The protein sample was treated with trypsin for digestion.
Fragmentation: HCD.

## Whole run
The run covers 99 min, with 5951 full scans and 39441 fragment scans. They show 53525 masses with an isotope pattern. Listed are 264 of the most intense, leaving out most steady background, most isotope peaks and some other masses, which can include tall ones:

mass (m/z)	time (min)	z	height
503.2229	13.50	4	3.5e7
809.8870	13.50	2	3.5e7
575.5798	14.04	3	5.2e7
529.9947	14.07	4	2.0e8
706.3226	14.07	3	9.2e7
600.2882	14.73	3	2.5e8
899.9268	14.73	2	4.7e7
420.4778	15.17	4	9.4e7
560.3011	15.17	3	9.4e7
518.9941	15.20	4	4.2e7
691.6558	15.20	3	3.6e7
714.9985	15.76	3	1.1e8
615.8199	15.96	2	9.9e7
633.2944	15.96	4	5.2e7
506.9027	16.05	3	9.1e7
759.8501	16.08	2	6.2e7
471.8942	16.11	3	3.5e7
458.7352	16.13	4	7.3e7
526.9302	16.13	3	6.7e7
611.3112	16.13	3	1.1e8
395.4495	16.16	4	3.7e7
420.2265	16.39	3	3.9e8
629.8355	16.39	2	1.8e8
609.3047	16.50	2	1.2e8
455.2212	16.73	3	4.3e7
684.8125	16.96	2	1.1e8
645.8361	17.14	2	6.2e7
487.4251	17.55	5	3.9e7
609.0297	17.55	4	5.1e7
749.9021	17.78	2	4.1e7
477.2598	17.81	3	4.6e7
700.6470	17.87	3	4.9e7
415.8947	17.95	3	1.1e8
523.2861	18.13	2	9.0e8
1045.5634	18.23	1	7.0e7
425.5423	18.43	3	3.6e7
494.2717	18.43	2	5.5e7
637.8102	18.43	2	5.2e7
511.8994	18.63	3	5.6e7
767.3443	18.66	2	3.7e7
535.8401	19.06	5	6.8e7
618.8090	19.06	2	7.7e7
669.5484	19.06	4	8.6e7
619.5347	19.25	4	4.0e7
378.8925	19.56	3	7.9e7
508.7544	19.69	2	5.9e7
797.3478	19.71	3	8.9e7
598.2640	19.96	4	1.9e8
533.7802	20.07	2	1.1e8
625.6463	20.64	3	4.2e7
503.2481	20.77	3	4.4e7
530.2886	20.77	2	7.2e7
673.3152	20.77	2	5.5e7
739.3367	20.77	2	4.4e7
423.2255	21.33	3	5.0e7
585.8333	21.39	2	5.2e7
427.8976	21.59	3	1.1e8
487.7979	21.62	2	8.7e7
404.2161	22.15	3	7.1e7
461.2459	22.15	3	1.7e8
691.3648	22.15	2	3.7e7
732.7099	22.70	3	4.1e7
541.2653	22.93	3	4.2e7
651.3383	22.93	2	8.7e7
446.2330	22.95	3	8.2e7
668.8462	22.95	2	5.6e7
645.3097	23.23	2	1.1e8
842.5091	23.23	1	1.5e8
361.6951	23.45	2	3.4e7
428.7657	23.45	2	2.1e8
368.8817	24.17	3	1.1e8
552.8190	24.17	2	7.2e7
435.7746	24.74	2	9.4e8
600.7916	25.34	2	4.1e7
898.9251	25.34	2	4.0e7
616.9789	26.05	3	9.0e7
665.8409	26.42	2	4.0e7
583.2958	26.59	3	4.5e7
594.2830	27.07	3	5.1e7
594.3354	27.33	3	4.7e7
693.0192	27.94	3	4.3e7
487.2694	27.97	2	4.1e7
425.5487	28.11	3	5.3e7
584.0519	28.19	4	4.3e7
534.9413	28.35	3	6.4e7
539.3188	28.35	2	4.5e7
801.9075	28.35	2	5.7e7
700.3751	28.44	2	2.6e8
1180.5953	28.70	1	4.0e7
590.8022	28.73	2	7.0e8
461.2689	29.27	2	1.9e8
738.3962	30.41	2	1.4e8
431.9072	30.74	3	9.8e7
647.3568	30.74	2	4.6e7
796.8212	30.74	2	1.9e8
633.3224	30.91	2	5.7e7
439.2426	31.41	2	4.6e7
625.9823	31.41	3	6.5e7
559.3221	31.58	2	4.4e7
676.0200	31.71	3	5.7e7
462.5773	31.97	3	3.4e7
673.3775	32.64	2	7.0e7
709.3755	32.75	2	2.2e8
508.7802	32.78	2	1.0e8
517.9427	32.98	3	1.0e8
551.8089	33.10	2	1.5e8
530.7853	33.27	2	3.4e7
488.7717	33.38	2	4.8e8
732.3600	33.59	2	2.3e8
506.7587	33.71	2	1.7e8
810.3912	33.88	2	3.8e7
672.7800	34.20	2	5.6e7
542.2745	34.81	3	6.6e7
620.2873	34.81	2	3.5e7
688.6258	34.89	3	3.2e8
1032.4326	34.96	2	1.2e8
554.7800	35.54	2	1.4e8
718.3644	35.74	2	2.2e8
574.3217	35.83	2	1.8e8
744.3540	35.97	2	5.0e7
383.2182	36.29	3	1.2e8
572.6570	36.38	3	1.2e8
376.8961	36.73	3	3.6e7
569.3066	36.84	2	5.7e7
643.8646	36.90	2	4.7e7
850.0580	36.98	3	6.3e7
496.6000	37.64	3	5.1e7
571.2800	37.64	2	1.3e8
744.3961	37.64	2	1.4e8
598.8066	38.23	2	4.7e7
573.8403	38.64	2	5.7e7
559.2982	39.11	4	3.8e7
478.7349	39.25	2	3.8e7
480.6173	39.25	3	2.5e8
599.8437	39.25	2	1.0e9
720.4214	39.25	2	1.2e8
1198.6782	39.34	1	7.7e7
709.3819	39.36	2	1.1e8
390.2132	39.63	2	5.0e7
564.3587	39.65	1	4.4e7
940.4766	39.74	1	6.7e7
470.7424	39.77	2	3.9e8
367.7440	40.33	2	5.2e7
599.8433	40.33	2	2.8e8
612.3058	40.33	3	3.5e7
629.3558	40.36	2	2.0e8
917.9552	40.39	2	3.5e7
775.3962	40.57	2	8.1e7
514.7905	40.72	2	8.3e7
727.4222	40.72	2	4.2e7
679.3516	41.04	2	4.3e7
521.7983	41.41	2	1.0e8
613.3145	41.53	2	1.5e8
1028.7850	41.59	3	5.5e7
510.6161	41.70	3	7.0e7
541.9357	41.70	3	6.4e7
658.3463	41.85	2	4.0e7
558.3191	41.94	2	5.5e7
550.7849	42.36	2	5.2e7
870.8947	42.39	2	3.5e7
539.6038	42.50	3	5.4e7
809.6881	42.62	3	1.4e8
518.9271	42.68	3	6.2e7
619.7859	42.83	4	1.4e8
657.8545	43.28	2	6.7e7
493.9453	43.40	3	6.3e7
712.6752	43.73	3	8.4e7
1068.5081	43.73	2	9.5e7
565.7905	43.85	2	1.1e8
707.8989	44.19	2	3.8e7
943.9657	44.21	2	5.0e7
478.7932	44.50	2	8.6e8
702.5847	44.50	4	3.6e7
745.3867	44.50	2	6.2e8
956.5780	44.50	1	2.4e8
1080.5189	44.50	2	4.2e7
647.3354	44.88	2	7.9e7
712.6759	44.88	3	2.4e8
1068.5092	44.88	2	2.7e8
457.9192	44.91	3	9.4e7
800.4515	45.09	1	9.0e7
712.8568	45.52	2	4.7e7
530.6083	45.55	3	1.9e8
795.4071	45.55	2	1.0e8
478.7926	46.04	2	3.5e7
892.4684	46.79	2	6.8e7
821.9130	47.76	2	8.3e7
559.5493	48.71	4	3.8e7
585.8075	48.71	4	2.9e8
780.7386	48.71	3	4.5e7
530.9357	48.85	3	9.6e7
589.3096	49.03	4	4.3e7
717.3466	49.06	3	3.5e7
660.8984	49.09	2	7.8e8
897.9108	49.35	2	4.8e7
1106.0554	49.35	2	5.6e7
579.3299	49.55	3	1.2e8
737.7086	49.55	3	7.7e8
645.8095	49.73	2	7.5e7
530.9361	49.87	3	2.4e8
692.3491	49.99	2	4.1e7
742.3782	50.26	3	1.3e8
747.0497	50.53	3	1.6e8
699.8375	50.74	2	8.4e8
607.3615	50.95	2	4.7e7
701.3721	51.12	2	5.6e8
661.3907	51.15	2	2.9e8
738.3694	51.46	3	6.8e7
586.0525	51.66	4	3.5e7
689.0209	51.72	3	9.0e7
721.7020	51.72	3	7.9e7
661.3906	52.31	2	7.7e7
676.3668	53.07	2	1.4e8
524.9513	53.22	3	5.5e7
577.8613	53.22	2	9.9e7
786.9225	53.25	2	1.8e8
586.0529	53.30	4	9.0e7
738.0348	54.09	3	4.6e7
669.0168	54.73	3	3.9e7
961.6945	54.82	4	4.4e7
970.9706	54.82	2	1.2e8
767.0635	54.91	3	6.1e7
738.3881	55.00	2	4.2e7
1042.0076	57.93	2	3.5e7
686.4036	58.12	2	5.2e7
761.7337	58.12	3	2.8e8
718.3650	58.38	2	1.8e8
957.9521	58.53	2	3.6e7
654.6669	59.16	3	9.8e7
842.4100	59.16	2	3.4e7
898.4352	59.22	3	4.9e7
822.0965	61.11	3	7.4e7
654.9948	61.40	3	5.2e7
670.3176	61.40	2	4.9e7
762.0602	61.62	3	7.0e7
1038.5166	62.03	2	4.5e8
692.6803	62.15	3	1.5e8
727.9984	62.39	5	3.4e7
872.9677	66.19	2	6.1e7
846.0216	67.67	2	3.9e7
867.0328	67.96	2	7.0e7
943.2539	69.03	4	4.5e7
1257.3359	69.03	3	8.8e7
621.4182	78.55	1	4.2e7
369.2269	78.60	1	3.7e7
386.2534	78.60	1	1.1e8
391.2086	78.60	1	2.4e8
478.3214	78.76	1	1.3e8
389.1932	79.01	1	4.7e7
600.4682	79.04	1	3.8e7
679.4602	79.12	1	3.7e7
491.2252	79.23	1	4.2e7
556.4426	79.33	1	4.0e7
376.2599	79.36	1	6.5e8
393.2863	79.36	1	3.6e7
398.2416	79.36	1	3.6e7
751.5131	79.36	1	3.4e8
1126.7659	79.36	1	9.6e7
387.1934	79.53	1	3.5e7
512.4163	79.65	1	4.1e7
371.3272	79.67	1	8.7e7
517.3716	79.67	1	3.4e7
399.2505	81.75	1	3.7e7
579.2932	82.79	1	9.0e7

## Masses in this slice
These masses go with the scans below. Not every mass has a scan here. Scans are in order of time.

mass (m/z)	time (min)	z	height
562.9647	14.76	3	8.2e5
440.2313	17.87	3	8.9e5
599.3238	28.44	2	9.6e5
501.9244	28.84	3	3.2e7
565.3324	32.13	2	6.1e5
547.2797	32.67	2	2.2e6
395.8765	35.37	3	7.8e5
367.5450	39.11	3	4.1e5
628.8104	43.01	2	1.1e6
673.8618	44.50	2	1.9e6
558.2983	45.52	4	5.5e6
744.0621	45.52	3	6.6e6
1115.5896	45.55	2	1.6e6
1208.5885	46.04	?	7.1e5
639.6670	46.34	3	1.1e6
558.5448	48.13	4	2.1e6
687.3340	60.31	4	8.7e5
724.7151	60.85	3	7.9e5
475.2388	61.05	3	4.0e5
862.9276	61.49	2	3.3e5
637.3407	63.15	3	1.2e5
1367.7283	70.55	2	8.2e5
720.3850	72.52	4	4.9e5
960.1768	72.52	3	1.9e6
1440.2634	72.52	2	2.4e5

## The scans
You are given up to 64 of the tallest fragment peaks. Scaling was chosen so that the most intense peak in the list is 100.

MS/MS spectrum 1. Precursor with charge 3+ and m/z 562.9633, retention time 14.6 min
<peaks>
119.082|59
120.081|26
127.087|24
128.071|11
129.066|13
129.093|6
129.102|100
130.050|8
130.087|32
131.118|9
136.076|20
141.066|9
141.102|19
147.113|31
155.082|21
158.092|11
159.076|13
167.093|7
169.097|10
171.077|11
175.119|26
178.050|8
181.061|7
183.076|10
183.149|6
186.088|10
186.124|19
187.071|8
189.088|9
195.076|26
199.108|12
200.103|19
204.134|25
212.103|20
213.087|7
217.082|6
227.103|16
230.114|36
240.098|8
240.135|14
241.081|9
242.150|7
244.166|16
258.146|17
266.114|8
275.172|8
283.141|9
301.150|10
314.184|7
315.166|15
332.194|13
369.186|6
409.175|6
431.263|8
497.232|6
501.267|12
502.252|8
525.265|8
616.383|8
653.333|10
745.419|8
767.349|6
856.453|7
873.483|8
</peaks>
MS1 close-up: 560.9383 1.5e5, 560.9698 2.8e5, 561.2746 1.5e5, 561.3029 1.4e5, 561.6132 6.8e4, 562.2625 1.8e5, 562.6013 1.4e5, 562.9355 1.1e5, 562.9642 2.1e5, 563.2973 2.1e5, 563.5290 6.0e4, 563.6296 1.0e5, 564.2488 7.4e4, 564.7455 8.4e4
Fragment assignments: 147.11 [y1 +K], 204.13 [y2 +G], 332.19 [y3 +Q], 431.26 [y4 +V], 616.38 [y5 +K(+57.02)], 745.42 [y6 +E], 873.48 [y7 +Q], 230.11 [b2 +TQ], 301.15 [b3 +A], 129.10 [y1-18], 130.09 [y1-17], 186.12 [y2-18], 314.18 [y3-18], 315.17 [y3-17], 856.45 [y7-17], 212.10 [b2-18], 213.09 [b2-17], 283.14 [b3-18]
Ranking:
#1 TQAQGTNLQEK(+57.02)VQGK: likely, 75%

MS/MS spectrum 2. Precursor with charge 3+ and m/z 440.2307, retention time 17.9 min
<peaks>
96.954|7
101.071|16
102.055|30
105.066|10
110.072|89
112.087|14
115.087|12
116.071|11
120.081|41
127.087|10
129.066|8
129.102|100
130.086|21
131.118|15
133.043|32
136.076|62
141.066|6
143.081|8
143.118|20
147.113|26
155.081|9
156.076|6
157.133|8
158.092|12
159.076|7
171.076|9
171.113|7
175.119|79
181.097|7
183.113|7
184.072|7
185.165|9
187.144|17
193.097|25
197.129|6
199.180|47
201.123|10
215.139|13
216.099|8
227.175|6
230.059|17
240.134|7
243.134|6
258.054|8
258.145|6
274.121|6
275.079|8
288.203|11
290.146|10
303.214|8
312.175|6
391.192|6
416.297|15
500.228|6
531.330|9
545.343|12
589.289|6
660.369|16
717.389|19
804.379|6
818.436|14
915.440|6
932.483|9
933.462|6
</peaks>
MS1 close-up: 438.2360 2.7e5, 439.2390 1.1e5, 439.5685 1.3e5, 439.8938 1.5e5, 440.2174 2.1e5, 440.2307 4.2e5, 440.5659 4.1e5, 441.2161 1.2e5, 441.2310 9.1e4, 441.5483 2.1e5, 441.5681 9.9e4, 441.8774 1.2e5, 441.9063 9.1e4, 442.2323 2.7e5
Fragment assignments: 147.11 [y1 +K], 303.21 [y2 +R], 416.30 [y3 +I], 545.34 [y4 +E], 660.37 [y5 +D], 717.39 [y6 +G], 818.44 [y7 +T], 932.48 [y8 +N], 227.18 [b2 +LL], 129.10 [y1-18], 130.09 [y1-17], 199.18 [a2], 102.06 [Imm-E], 112.09 [Imm-R-17], 133.04 [Imm-C(cam)]
Ranking:
#1 LLC(+57.02)NTGDEIRK: confident, 99%

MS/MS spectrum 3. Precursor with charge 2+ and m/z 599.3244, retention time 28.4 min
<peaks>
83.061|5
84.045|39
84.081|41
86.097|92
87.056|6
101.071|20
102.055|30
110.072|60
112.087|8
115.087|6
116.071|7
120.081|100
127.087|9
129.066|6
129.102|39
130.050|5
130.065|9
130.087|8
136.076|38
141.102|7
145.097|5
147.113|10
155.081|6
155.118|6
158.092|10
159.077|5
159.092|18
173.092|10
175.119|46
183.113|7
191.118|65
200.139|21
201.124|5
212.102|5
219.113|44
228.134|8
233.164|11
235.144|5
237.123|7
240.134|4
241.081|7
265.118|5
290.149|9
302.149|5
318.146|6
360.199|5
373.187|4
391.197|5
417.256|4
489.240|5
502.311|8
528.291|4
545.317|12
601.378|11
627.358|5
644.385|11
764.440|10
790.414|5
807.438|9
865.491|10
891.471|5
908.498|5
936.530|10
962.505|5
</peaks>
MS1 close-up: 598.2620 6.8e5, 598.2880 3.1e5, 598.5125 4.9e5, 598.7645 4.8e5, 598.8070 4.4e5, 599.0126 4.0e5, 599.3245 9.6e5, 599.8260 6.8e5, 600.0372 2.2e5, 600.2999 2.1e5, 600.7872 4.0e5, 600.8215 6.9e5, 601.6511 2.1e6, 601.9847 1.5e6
Fragment assignments: 175.12 [y1 +R], 417.26 [y3 +AK(+43.01)], 545.32 [y4 +Q], 644.39 [y5 +V], 807.44 [y6 +Y], 908.50 [y7 +T], 219.11 [b2 +AF], 290.15 [b3 +A], 391.20 [b4 +T], 158.09 [y1-17], 528.29 [y4-17], 627.36 [y5-17], 790.41 [y6-17], 891.47 [y7-17], 962.51 [y8-17], 373.19 [b4-18], 191.12 [a2], 84.05 [Imm-Q-17], 101.07 [Imm-Q], 112.09 [Imm-R-17], 120.08 [Imm-F], 136.08 [Imm-Y]
Ranking:
#1 AFATYVQAK(+43.01)R: probable, 90%

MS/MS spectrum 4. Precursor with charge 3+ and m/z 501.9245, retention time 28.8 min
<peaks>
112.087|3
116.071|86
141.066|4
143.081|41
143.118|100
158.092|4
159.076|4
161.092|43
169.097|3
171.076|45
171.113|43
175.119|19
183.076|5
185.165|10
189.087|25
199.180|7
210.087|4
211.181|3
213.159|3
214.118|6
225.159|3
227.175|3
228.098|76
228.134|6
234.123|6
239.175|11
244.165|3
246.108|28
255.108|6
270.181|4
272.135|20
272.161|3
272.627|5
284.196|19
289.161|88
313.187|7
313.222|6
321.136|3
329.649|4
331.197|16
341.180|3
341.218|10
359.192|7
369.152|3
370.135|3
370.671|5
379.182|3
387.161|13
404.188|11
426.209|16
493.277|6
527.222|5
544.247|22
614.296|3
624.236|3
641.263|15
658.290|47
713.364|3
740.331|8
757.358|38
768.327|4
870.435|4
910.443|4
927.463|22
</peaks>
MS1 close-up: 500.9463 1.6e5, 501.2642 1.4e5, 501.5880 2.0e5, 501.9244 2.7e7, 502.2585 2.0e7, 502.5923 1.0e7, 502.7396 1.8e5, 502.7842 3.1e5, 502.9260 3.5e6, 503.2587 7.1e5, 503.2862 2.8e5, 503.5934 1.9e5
Fragment assignments: nothing assigned
Ranking: no confident match

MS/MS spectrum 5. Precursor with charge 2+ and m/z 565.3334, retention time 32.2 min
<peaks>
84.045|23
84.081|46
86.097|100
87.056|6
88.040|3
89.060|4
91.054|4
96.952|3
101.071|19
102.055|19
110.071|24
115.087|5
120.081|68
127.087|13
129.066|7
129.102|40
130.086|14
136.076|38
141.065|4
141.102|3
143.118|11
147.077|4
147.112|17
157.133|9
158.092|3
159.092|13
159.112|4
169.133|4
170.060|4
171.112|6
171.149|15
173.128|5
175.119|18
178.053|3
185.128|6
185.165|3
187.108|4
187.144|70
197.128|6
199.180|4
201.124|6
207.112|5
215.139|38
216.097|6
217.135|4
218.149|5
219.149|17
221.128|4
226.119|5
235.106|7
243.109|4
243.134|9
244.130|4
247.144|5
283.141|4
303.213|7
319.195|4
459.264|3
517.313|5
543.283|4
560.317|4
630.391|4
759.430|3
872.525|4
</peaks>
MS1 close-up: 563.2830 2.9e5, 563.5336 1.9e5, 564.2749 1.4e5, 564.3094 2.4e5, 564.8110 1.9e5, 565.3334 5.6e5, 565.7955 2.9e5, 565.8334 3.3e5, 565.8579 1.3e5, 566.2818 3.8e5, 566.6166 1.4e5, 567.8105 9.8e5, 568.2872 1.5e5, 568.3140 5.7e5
Fragment assignments: nothing assigned
Ranking: no confident match

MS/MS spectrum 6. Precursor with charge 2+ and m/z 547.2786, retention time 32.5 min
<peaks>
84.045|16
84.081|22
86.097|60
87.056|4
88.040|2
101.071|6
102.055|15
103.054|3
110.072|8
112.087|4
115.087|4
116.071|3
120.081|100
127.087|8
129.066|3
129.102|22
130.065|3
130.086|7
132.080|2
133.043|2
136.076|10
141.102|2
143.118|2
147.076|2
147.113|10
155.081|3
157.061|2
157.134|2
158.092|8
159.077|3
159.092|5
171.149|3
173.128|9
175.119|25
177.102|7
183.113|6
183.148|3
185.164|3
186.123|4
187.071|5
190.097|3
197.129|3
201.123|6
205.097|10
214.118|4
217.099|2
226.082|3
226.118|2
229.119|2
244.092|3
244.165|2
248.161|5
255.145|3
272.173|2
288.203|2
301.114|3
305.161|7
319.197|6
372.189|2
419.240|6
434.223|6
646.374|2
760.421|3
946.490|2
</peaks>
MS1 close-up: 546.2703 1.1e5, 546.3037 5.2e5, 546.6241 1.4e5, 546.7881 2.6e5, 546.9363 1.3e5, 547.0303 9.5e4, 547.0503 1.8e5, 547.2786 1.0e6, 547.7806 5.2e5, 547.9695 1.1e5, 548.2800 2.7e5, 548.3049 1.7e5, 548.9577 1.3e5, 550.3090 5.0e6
Fragment assignments: 147.11 [y1 +K], 248.16 [y2 +T], 319.20 [y3 +A], 434.22 [y4 +D], 646.37 [y6 +VL], 760.42 [y7 +N], 946.49 [y9 +GE], 205.10 [b2 +FG], 129.10 [y1-18], 130.09 [y1-17], 177.10 [a2], 159.08 [int. GE-28], 186.12 [int. NV-28], 187.07 [int. GE], 201.12 [int. LD-28], 214.12 [int. NV], 226.08 [int. EN-18], 229.12 [int. LD], 244.09 [int. EN], 301.11 [int. GEN], 84.05 [Imm-E-18], 84.08 [Imm-K-17], 86.10 [Imm-L/I], 87.06 [Imm-N], 88.04 [Imm-D], 102.06 [Imm-E], 120.08 [Imm-F]
Ranking:
#1 FGENVLDATK: confident, 99%

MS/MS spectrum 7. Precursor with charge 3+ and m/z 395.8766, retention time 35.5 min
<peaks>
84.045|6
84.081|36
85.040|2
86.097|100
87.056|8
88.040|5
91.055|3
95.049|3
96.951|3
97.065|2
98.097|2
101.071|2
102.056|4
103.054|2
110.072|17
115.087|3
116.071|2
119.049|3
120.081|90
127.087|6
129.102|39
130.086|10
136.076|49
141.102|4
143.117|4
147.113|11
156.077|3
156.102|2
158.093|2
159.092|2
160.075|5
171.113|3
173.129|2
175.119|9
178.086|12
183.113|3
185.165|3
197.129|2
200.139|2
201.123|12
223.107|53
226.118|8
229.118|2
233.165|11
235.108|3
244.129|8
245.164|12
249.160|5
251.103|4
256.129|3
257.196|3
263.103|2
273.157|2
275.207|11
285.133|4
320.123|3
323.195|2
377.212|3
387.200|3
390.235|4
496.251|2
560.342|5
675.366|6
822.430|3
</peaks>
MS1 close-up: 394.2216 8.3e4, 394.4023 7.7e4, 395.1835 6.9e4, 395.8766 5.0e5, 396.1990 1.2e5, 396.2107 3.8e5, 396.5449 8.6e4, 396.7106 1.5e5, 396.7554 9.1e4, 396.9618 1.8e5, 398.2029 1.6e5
Fragment assignments: 147.11 [y1 +K], 275.21 [y2 +K], 390.24 [y3 +D], 560.34 [y5 +GL], 675.37 [y6 +D], 822.43 [y7 +F], 251.10 [b2 +SY], 129.10 [y1-18], 130.09 [y1-17], 257.20 [y2-18], 223.11 [a2], 143.12 [int. GL-28], 171.11 [int. GL], 201.12 [int. LD-28], 229.12 [int. LD], 235.11 [int. FD-28], 244.13 [int. DK], 263.10 [int. FD], 320.12 [int. FDG], 84.08 [Imm-K-17], 86.10 [Imm-L/I], 88.04 [Imm-D], 120.08 [Imm-F], 136.08 [Imm-Y]
Ranking:
#1 SYLFDGLDKK: probable, 90%

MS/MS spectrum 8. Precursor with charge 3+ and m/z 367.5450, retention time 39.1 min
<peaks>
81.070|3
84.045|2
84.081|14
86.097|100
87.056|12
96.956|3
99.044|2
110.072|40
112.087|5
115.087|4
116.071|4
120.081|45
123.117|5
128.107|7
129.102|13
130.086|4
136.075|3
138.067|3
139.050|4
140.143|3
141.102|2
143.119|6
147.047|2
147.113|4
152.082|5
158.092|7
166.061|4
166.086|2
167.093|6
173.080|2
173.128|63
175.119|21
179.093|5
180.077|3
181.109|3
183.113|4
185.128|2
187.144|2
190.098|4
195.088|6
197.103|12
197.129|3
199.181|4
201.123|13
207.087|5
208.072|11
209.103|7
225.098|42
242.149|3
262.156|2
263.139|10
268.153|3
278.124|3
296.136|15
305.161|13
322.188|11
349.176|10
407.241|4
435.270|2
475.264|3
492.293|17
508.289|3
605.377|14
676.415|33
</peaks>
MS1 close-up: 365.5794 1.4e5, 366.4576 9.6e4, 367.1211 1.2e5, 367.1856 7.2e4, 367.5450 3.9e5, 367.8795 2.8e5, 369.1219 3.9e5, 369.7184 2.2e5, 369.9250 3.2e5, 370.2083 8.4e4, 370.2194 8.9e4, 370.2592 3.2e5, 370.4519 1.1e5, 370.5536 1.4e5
Fragment assignments: 175.12 [y1 +R], 322.19 [y2 +F], 435.27 [y3 +I], 492.29 [y4 +G], 605.38 [y5 +L], 676.42 [y6 +A], 407.24 [y7^2 +H], 201.12 [b2 +SL], 158.09 [y1-17], 305.16 [y2-17], 475.26 [y4-17], 183.11 [b2-18], 173.13 [a2], 181.11 [int. HA-28], 185.13 [int. AL], 197.10 [int. SH-28], 207.09 [int. SH-18], 209.10 [int. HA], 225.10 [int. SH], 242.15 [int. ALG], 278.12 [int. SHA-18], 296.14 [int. SHA], 86.10 [Imm-L/I], 110.07 [Imm-H], 112.09 [Imm-R-17], 120.08 [Imm-F]
Ranking:
#1 SLSHALGIFR: confident, 99%

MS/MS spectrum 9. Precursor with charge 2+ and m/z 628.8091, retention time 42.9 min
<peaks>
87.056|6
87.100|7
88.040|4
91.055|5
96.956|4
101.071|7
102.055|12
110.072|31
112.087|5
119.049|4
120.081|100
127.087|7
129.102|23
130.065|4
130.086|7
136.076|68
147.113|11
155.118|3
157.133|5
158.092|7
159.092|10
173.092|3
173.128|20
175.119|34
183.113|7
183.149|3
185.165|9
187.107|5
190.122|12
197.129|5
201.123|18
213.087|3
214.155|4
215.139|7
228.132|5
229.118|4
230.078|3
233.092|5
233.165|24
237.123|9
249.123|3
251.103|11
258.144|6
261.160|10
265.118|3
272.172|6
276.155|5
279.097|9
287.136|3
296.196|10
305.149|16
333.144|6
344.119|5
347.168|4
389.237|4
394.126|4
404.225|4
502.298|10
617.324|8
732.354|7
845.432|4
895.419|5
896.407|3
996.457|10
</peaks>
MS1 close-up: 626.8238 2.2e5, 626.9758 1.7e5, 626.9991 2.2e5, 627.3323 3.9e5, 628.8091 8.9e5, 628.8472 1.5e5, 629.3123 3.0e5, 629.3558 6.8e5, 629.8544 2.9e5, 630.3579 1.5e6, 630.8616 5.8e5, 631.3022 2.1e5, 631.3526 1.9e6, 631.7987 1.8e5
Fragment assignments: 175.12 [y1 +R], 502.30 [y4 +VVE], 617.32 [y5 +D], 732.35 [y6 +D], 895.42 [y7 +Y], 996.46 [y8 +T], 261.16 [b2 +LF], 158.09 [y1-17], 287.14 [y2-17], 233.17 [a2], 201.12 [int. VE-28], 229.12 [int. VE], 237.12 [int. TY-28], 249.12 [int. FT], 251.10 [int. YD-28], 265.12 [int. TY], 279.10 [int. YD], 394.13 [int. YDD], 88.04 [Imm-D], 102.06 [Imm-E], 112.09 [Imm-R-17], 120.08 [Imm-F], 136.08 [Imm-Y]
Ranking:
#1 LFTYDDVVER: confident, 99%

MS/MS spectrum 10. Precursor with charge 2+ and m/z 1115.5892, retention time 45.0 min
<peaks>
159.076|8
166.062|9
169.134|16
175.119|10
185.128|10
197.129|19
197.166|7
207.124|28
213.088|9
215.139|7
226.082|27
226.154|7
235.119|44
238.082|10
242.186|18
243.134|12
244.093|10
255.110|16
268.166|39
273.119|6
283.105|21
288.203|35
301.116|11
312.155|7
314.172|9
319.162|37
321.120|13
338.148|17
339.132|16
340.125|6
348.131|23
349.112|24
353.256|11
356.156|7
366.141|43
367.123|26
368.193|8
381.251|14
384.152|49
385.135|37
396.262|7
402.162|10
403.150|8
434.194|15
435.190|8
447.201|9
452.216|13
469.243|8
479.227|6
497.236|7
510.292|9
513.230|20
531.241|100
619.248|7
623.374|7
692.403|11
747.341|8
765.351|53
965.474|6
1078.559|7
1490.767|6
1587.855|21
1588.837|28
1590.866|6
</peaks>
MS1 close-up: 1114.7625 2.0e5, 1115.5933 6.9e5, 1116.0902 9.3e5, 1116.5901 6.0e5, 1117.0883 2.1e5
Fragment assignments: 319.16 [y3 +GDK], 434.19 [y4 +D], 531.24 [y5 +P], 765.35 [y7 +PH], 965.47 [y9 +SL], 1078.56 [y10 +L], 1490.77 [y14], 1587.86 [y15 +P], 244.09 [b2 +EN], 301.12 [b3 +G], 402.16 [b4 +T], 513.23 [y5-18], 747.34 [y7-18], 226.08 [b2-18], 283.11 [b3-18], 384.15 [b4-18], 385.14 [b4-17], 497.24 [b5-18], 273.12 [a3], 159.08 [int. GT], 169.13 [int. PV-28], 185.13 [int. AI], 197.13 [int. PV], 207.12 [int. PH-28], 213.09 [int. PD], 215.14 [int. TL], 226.15 [int. KP], 235.12 [int. PH], 242.19 [int. LK], 243.13 [int. IE], 268.17 [int. PVA], 314.17 [int. AIE], 381.25 [int. PVAI], 396.26 [int. KPVA], 447.20 [int. PHPD], 510.29 [int. PVAIE], 619.25 [int. PHPDGD], 623.37 [int. PVAIEL]
Ranking:
#1 ENGTLKPVAIELSLPHPDGDK: confident, 99%

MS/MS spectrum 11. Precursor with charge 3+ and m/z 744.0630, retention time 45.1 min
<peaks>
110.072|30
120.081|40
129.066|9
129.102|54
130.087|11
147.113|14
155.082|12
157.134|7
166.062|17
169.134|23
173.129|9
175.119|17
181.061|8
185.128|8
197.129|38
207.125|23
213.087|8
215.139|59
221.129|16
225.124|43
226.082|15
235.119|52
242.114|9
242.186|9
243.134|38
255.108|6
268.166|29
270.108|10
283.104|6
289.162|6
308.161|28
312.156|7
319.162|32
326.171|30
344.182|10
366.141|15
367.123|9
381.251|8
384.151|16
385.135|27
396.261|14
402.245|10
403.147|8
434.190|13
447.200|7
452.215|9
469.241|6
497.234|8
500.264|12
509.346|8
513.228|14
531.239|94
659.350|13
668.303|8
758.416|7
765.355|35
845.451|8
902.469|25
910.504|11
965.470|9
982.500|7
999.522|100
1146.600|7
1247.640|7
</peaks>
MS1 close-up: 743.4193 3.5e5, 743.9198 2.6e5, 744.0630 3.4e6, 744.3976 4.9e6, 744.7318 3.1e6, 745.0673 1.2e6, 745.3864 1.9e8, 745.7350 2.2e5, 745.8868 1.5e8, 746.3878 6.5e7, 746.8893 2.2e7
The same neutral mass as scan 10, in a different charge state and at about the same time. Recurring here: that scan's y3, y4, y5, y7 and y9.
Fragment assignments: 147.11 [y1 +K], 319.16 [y3 +GD], 434.19 [y4 +D], 531.24 [y5 +P], 668.30 [y6 +H], 765.36 [y7 +P], 965.47 [y9 +SL], 910.50 [b9], 129.10 [y1-18], 130.09 [y1-17], 513.23 [y5-18], 226.08 [b2-18], 283.10 [b3-18], 384.15 [b4-18], 385.14 [b4-17], 497.23 [b5-18], 268.17 [int. PVA], 270.11 [int. PDG], 381.25 [int. PVAI], 396.26 [int. KPVA], 447.20 [int. PHPD], 110.07 [Imm-H]
Ranking:
#1 ENGTLKPVAIELSLPHPDGDK: probable, 90%

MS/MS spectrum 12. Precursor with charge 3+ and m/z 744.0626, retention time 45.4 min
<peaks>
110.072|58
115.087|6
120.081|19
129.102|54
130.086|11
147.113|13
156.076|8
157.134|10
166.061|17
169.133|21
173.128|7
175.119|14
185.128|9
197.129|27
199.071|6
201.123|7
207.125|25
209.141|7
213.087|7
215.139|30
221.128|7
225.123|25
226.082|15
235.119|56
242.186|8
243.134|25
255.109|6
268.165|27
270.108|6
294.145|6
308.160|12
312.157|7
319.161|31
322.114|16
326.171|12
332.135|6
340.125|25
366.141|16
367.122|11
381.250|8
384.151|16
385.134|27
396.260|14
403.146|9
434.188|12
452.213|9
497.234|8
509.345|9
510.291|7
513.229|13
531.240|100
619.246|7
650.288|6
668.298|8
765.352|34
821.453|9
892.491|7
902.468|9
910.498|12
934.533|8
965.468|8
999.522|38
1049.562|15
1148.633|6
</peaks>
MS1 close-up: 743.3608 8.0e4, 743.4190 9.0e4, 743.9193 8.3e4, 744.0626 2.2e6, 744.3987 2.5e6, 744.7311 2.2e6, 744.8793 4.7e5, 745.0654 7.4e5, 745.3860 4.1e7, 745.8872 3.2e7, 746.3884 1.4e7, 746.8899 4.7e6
Same precursor as scan 11 and at about the same time. Shared peaks include scan 11's b9, y1, y3, y4, y5, y6, y7 and y9.
Fragment assignments: 147.11 [y1 +K], 319.16 [y3 +GD], 434.19 [y4 +D], 531.24 [y5 +P], 668.30 [y6 +H], 765.35 [y7 +P], 965.47 [y9 +SL], 910.50 [b9], 129.10 [y1-18], 130.09 [y1-17], 513.23 [y5-18], 650.29 [y6-18], 226.08 [b2-18], 384.15 [b4-18], 385.13 [b4-17], 497.23 [b5-18], 821.45 [b8-18], 892.49 [b9-18], 268.17 [int. PVA], 270.11 [int. PDG], 381.25 [int. PVAI], 396.26 [int. KPVA], 510.29 [int. PVAIE], 619.25 [int. PHPDGD], 110.07 [Imm-H]
Ranking:
#1 ENGTLKPVAIELSLPHPDGDK: probable, 90%

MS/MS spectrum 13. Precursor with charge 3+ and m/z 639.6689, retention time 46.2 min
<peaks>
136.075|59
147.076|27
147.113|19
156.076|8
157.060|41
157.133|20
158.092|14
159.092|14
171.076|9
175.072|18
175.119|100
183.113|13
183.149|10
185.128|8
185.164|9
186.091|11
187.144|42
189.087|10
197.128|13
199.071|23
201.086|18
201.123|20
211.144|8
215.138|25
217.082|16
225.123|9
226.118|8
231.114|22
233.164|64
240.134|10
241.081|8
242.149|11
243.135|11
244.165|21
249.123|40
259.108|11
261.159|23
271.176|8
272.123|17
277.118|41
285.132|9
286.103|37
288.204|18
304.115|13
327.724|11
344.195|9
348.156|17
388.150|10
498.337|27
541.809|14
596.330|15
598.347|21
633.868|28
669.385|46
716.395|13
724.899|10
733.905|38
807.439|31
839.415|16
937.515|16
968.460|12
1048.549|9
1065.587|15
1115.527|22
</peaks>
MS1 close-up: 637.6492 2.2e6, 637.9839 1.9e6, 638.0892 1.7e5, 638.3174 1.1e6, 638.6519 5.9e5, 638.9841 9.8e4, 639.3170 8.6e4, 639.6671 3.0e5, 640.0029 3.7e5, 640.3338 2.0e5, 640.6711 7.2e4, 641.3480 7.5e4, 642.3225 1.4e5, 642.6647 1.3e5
Fragment assignments: 175.12 [y1 +R], 288.20 [y2 +L], 498.34 [y4 +PL], 327.72 [y5^2 +R], 541.81 [y9^2], 598.35 [y10^2 +I], 633.87 [y11^2 +A], 669.39 [y12^2 +A], 733.91 [y13^2 +E], 807.44 [y14^2 +F], 175.07 [b2 +SS], 304.12 [b3 +E], 158.09 [y1-17], 271.18 [y2-17], 937.52 [y8-17], 1065.59 [y9-17], 724.90 [y13-18^2], 157.06 [b2-18], 286.10 [b3-18], 147.08 [a2], 157.13 [int. AI-28], 183.15 [int. PL-28], 185.13 [int. AI], 189.09 [int. SE-28], 199.07 [int. SE-18], 201.09 [int. EA], 211.14 [int. PL], 217.08 [int. SE], 242.15 [int. IQ], 249.12 [int. EF-28], 259.11 [int. EF-18], 272.12 [int. EAA], 277.12 [int. EF], 348.16 [int. FEA]
Ranking:
#1 SSEFEAAIQNGERPLLR: confident, 99%

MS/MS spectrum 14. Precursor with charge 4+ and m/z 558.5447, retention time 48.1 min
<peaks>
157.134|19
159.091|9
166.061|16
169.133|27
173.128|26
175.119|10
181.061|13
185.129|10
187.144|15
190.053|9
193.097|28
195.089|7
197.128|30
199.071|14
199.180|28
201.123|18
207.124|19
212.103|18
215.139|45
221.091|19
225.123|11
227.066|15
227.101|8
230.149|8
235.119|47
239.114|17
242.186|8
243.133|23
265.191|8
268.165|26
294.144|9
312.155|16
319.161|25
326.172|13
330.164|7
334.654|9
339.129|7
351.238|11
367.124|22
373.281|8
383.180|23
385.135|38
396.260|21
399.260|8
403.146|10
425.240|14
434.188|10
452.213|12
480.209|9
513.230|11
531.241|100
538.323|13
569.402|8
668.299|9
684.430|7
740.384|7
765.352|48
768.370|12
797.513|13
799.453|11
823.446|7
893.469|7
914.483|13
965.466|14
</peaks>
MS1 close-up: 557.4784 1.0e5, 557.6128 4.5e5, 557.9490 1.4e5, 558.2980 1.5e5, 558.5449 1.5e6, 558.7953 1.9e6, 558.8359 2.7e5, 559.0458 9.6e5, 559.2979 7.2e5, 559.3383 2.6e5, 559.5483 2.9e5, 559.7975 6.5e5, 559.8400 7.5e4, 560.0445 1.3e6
Compared with scan 11, this peptide measures about 0.98 Da heavier. Recurring here: that scan's y3, y4, y5, y6, y7 and y9.
Fragment assignments: 319.16 [y3 +GDK], 434.19 [y4 +D], 531.24 [y5 +P], 668.30 [y6 +H], 334.65 [y6^2], 765.35 [y7 +P], 383.18 [y7^2], 965.47 [y9 +SL], 403.15 [b4], 513.23 [y5-18], 227.07 [b2-18], 385.14 [b4-18], 893.47 [b9-18], 268.17 [int. PVA], 312.16 [int. ELS-18], 330.16 [int. ELS], 396.26 [int. KPVA]
Ranking:
#1 EN(+0.98)GTLKPVAIELSLPHPDGDK: probable, 85%

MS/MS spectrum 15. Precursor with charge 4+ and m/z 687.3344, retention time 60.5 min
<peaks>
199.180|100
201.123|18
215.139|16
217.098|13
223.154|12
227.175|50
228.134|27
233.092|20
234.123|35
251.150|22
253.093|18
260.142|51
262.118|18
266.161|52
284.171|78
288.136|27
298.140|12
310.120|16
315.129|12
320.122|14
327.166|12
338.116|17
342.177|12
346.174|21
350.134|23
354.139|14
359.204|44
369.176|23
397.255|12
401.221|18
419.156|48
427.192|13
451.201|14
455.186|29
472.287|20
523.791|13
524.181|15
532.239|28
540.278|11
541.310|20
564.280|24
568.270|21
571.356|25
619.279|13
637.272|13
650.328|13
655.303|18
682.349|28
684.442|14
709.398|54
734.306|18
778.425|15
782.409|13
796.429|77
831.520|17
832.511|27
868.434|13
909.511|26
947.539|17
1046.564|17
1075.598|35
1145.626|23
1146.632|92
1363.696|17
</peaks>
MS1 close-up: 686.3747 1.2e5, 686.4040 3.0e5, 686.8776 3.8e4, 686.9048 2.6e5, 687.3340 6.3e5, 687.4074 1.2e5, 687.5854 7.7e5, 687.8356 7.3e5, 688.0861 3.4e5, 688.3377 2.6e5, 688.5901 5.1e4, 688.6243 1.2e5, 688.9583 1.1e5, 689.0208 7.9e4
Fragment assignments: nothing assigned
Ranking: no confident match

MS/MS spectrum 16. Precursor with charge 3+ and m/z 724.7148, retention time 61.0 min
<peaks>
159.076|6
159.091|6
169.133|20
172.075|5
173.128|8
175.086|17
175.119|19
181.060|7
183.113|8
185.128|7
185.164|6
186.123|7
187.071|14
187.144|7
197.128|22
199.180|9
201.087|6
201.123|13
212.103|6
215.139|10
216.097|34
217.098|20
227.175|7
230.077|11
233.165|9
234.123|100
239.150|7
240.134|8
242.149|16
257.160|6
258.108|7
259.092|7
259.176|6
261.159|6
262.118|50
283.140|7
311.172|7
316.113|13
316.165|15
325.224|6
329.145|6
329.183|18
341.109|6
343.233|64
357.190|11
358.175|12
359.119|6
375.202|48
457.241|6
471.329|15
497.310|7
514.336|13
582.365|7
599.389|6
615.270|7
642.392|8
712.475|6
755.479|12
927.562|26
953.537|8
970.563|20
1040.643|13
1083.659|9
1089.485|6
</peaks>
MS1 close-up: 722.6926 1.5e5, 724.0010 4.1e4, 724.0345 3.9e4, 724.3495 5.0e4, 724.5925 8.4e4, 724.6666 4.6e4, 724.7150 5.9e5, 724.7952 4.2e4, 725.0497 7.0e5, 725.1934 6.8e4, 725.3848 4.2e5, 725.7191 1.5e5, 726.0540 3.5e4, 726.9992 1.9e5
Fragment assignments: 343.23 [y3 +PVK], 514.34 [y4 +K(+43.01)], 642.39 [y5 +Q], 755.48 [y6 +I], 970.56 [y8 +SQ], 1083.66 [y9 +I], 262.12 [b2 +NF], 375.20 [b3 +L], 1089.49 [b10], 325.22 [y3-18], 497.31 [y4-17], 953.54 [y8-17], 357.19 [b3-18], 358.18 [b3-17], 615.27 [b6-17], 234.12 [a2], 159.08 [int. GE-28], 169.13 [int. PV-28], 173.13 [int. IS-28], 183.11 [int. IS-18], 185.13 [int. LA], 187.07 [int. GE], 197.13 [int. PV], 201.12 [int. IS], 216.10 [int. SQ], 230.08 [int. DN], 233.17 [int. FL-28], 242.15 [int. QI], 258.11 [int. AGE], 259.09 [int. EE], 261.16 [int. FL], 311.17 [int. ISQ-18], 316.11 [int. GEE], 329.15 [int. DNV], 329.18 [int. ISQ], 341.11 [int. EDN-18], 359.12 [int. EDN], 457.24 [int. SQIQ]
Ranking:
#1 NFLAGEEDNVISQIQK(+43.01)PVK: possible, 40%

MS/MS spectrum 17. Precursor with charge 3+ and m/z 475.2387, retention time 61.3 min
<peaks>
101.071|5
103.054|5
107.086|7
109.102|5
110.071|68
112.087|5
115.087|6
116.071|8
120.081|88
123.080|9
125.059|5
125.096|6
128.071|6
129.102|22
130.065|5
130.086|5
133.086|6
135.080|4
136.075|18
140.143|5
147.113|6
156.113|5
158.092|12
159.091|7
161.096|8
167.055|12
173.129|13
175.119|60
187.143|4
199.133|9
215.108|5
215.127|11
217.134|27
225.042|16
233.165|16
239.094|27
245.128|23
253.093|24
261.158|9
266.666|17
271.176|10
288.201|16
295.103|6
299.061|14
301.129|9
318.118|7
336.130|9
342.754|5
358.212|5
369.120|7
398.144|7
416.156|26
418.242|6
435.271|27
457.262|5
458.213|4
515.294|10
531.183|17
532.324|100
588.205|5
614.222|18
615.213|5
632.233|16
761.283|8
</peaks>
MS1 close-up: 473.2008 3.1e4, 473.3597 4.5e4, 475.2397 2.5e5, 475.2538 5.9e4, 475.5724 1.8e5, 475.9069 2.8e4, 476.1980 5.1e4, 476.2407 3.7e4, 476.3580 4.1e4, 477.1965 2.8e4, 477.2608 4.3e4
Fragment assignments: 175.12 [y1 +R], 288.20 [y2 +L], 435.27 [y3 +F], 532.32 [y4 +P], 266.67 [y4^2], 416.16 [b3 +DYH], 531.18 [b4 +D], 632.23 [b5 +T], 158.09 [y1-17], 271.18 [y2-17], 418.24 [y3-17], 515.29 [y4-17], 398.14 [b3-18], 614.22 [b5-18], 761.28 [b6-18], 217.13 [int. PF-28], 233.17 [int. FI-28], 245.13 [int. PF], 253.09 [int. HD], 261.16 [int. FI], 301.13 [int. YH], 358.21 [int. FIP], 110.07 [Imm-H], 112.09 [Imm-R-17], 120.08 [Imm-F], 136.08 [Imm-Y]
Ranking:
#1 DYHDTFIPFLR: confident, 99%

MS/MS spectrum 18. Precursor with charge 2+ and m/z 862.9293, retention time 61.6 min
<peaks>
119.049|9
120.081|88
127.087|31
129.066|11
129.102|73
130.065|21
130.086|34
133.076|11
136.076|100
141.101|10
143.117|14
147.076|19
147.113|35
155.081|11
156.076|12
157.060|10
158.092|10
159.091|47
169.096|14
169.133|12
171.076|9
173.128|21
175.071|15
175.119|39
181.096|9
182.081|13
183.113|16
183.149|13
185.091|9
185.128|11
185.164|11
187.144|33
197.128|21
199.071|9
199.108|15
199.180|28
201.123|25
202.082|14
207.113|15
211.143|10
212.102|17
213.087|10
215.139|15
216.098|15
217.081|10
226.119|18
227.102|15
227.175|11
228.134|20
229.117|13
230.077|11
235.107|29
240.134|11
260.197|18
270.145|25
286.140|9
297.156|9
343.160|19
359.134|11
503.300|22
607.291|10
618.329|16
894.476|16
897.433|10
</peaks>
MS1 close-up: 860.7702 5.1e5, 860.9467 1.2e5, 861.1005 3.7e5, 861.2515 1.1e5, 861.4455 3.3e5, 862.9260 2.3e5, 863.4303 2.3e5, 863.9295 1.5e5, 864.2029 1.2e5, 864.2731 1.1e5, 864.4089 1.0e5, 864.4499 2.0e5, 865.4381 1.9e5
Fragment assignments: 147.11 [y1 +K], 260.20 [y2 +L], 503.30 [y4 +GW], 618.33 [y5 +D], 894.48 [y7 +YL], 201.12 [b2 +LS], 129.10 [y1-18], 130.09 [y1-17], 183.11 [b2-18], 270.15 [b3-18], 173.13 [a2], 286.14 [int. LDG], 359.13 [int. DGW], 136.08 [Imm-Y], 159.09 [Imm-W]
Ranking:
#1 LSSDSNQVYLDGWLK: likely, 80%

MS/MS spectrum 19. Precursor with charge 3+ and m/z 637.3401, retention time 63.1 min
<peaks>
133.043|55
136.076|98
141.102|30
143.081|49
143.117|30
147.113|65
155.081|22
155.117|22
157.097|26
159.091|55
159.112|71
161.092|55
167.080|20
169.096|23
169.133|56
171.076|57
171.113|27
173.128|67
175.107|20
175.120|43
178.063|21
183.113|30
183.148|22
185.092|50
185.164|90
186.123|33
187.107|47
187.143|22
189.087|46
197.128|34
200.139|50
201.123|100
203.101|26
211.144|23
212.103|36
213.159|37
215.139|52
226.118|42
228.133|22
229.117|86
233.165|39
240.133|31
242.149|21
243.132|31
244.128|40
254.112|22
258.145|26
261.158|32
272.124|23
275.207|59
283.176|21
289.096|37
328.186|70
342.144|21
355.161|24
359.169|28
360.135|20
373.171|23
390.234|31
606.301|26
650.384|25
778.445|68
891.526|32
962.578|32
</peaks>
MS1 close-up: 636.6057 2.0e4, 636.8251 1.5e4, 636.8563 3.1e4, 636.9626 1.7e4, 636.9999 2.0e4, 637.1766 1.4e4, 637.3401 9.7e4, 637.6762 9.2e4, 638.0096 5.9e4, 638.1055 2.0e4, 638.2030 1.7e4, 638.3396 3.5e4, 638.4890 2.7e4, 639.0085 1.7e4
Fragment assignments: 147.11 [y1 +K], 275.21 [y2 +K], 390.23 [y3 +D], 650.38 [y5 +FL], 778.45 [y7 +GA], 891.53 [y8 +L], 189.09 [b2 +ST], 187.11 [y3-17^2], 171.08 [b2-18], 272.12 [b3-18], 373.17 [b4-18], 161.09 [a2], 240.13 [int. TVG-18], 242.15 [int. ALG], 258.15 [int. TVG], 360.14 [int. C(+57.02)QA], 133.04 [Imm-C(cam)]
Ranking:
#1 STTTVGLC(+57.02)QALGAFLDKK: probable, 90%

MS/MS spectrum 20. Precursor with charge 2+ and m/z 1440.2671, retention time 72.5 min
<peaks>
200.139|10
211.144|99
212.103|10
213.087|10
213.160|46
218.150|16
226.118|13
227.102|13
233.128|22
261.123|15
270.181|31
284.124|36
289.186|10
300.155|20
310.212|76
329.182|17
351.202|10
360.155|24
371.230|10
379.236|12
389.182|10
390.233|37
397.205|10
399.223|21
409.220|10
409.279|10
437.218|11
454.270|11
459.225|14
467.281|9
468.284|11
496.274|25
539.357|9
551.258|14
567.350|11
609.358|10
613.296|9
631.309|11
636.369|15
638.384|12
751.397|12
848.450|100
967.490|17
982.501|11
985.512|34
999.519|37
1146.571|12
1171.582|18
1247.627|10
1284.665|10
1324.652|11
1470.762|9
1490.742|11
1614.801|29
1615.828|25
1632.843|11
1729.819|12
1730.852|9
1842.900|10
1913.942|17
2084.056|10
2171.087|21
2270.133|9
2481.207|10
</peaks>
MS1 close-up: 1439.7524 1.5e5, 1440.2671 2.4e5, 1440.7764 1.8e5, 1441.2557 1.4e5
Fragment assignments: 218.15 [y2 +AK], 289.19 [y3 +A], 390.23 [y4 +T], 636.37 [y6 +FV], 751.40 [y7 +D], 848.45 [y8 +P], 985.51 [y9 +H], 1171.58 [y10 +W], 1284.67 [y11 +L], 1470.76 [y12 +W], 1614.80 [y14 +GS], 1729.82 [y15 +D], 1842.90 [y16 +L], 1913.94 [y17 +A], 2084.06 [y19 +GL], 2171.09 [y20 +S], 2270.13 [y21 +V], 213.16 [b2 +VI], 270.18 [b3 +G], 399.22 [b4 +E], 496.27 [b5 +P], 609.36 [b6 +I], 200.14 [y2-18], 967.49 [y9-18], 371.23 [a4], 468.28 [a5], 211.14 [int. PI], 213.09 [int. PD], 227.10 [int. EP], 284.12 [int. GEP], 300.16 [int. IGE], 310.21 [int. PIV], 329.18 [int. SGLA], 360.16 [int. PDF], 397.21 [int. IGEP], 459.23 [int. PDFV], 567.35 [int. PIVSGL], 631.31 [int. PDFVTA]
Ranking:
#1 VIGEPIVSGLALDGSWLWHPDFVTAAK via the M+1 peak: confident, 99%

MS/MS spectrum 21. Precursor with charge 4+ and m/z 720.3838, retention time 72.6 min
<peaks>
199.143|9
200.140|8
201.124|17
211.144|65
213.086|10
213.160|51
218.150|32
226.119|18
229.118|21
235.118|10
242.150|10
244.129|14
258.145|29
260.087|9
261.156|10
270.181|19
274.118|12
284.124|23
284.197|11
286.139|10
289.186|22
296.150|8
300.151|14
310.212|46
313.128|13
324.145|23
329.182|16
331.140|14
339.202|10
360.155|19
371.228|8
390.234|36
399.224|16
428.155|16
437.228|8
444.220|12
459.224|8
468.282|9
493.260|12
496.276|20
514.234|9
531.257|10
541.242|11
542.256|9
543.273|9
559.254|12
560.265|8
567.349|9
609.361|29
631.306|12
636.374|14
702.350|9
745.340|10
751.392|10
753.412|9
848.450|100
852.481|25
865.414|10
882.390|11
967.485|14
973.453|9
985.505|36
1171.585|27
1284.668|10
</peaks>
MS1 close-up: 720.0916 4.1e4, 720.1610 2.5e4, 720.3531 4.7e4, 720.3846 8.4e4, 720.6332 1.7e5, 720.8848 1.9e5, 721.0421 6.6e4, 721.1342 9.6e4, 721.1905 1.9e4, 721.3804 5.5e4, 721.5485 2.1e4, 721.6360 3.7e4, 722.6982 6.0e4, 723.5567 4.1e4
Fragment assignments: 218.15 [y2 +AK], 289.19 [y3 +A], 390.23 [y4 +T], 636.37 [y6 +FV], 751.39 [y7 +D], 848.45 [y8 +P], 985.51 [y9 +H], 493.26 [y9^2], 1171.59 [y10 +W], 1284.67 [y11 +L], 865.41 [y15^2], 213.16 [b2 +VI], 270.18 [b3 +G], 399.22 [b4 +E], 496.28 [b5 +P], 609.36 [b6 +I], 852.48 [b9 +VSG], 200.14 [y2-18], 201.12 [y2-17], 967.49 [y9-18], 371.23 [a4], 468.28 [a5], 211.14 [int. PI], 213.09 [int. PD], 226.12 [int. VSG-18], 229.12 [int. LD], 235.12 [int. HP], 242.15 [int. GLA], 244.13 [int. VSG], 258.15 [int. SGL], 260.09 [int. DGS], 274.12 [int. SW], 284.12 [int. GEP], 286.14 [int. LDG], 296.15 [int. WH-28], 310.21 [int. PIV], 313.13 [int. GSW-18], 324.15 [int. WH], 329.18 [int. SGLA], 331.14 [int. GSW], 360.16 [int. PDF], 437.23 [int. LWH], 444.22 [int. GSWL], 459.22 [int. PDFV], 567.35 [int. PIVSGL], 631.31 [int. PDFVTA]
Ranking:
#1 VIGEPIVSGLALDGSWLWHPDFVTAAK: confident, 99%

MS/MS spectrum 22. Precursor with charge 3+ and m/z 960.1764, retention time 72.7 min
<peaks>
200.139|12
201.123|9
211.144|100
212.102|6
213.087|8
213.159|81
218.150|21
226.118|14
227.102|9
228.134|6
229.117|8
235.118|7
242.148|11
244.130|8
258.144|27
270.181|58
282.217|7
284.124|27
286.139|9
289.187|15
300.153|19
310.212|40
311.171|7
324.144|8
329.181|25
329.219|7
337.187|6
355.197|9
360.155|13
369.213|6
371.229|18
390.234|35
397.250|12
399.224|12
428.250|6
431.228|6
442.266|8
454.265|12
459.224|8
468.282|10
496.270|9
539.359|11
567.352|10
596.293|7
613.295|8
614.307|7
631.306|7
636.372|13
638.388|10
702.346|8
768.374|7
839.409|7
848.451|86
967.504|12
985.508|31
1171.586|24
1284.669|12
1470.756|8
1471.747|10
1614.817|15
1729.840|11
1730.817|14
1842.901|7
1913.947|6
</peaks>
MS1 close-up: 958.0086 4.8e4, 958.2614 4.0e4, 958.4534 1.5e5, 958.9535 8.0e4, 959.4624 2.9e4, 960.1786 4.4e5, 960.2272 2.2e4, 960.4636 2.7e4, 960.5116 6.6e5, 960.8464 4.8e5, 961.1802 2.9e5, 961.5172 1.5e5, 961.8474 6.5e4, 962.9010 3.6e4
Same neutral mass as scan 21, in a different charge state and at about the same time. Recurring here: scan 21's y2, y3, y4, y6, y8, y9, y10 and y11.
Fragment assignments: 218.15 [y2 +AK], 289.19 [y3 +A], 390.23 [y4 +T], 636.37 [y6 +FV], 848.45 [y8 +PD], 985.51 [y9 +H], 1171.59 [y10 +W], 1284.67 [y11 +L], 1470.76 [y12 +W], 1614.82 [y14 +GS], 1729.84 [y15 +D], 1842.90 [y16 +L], 1913.95 [y17 +A], 213.16 [b2 +VI], 270.18 [b3 +G], 399.22 [b4 +E], 496.27 [b5 +P], 200.14 [y2-18], 201.12 [y2-17], 967.50 [y9-18], 371.23 [a4], 468.28 [a5], 211.14 [int. PI], 213.09 [int. PD], 226.12 [int. VSG-18], 227.10 [int. EP], 229.12 [int. LD], 235.12 [int. HP], 242.15 [int. GLA], 244.13 [int. VSG], 258.14 [int. SGL], 284.12 [int. GEP], 286.14 [int. LDG], 300.15 [int. IGE], 310.21 [int. PIV], 324.14 [int. WH], 329.18 [int. SGLA], 360.16 [int. PDF], 454.27 [int. PIVSG], 459.22 [int. PDFV], 567.35 [int. PIVSGL], 631.31 [int. PDFVTA], 1471.75 [y12 13C]
Ranking:
#1 VIGEPIVSGLALDGSWLWHPDFVTAAK: confident, 99%

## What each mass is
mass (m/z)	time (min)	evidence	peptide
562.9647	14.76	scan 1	TQAQGTNLQEK(+57.02)VQGK (uncertain)
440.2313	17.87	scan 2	LLC(+57.02)NTGDEIRK
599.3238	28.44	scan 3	AFATYVQAK(+43.01)R
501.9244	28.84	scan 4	not assigned
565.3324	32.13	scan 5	not assigned
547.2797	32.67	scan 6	FGENVLDATK
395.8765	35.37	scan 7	SYLFDGLDKK
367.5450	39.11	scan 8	SLSHALGIFR
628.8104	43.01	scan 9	LFTYDDVVER
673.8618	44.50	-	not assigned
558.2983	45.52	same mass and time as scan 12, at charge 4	ENGTLKPVAIELSLPHPDGDK
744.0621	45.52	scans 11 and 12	ENGTLKPVAIELSLPHPDGDK
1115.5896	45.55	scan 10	ENGTLKPVAIELSLPHPDGDK
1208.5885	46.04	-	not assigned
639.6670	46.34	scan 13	SSEFEAAIQNGERPLLR
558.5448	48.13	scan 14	EN(+0.98)GTLKPVAIELSLPHPDGDK
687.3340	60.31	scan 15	not assigned
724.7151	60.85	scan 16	NFLAGEEDNVISQIQK(+43.01)PVK (only a guess)
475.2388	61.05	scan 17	DYHDTFIPFLR
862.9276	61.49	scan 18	LSSDSNQVYLDGWLK (uncertain)
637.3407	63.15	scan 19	STTTVGLC(+57.02)QALGAFLDKK
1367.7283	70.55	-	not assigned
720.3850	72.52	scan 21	VIGEPIVSGLALDGSWLWHPDFVTAAK
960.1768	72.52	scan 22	VIGEPIVSGLALDGSWLWHPDFVTAAK
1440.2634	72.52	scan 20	VIGEPIVSGLALDGSWLWHPDFVTAAK via the M+1 peak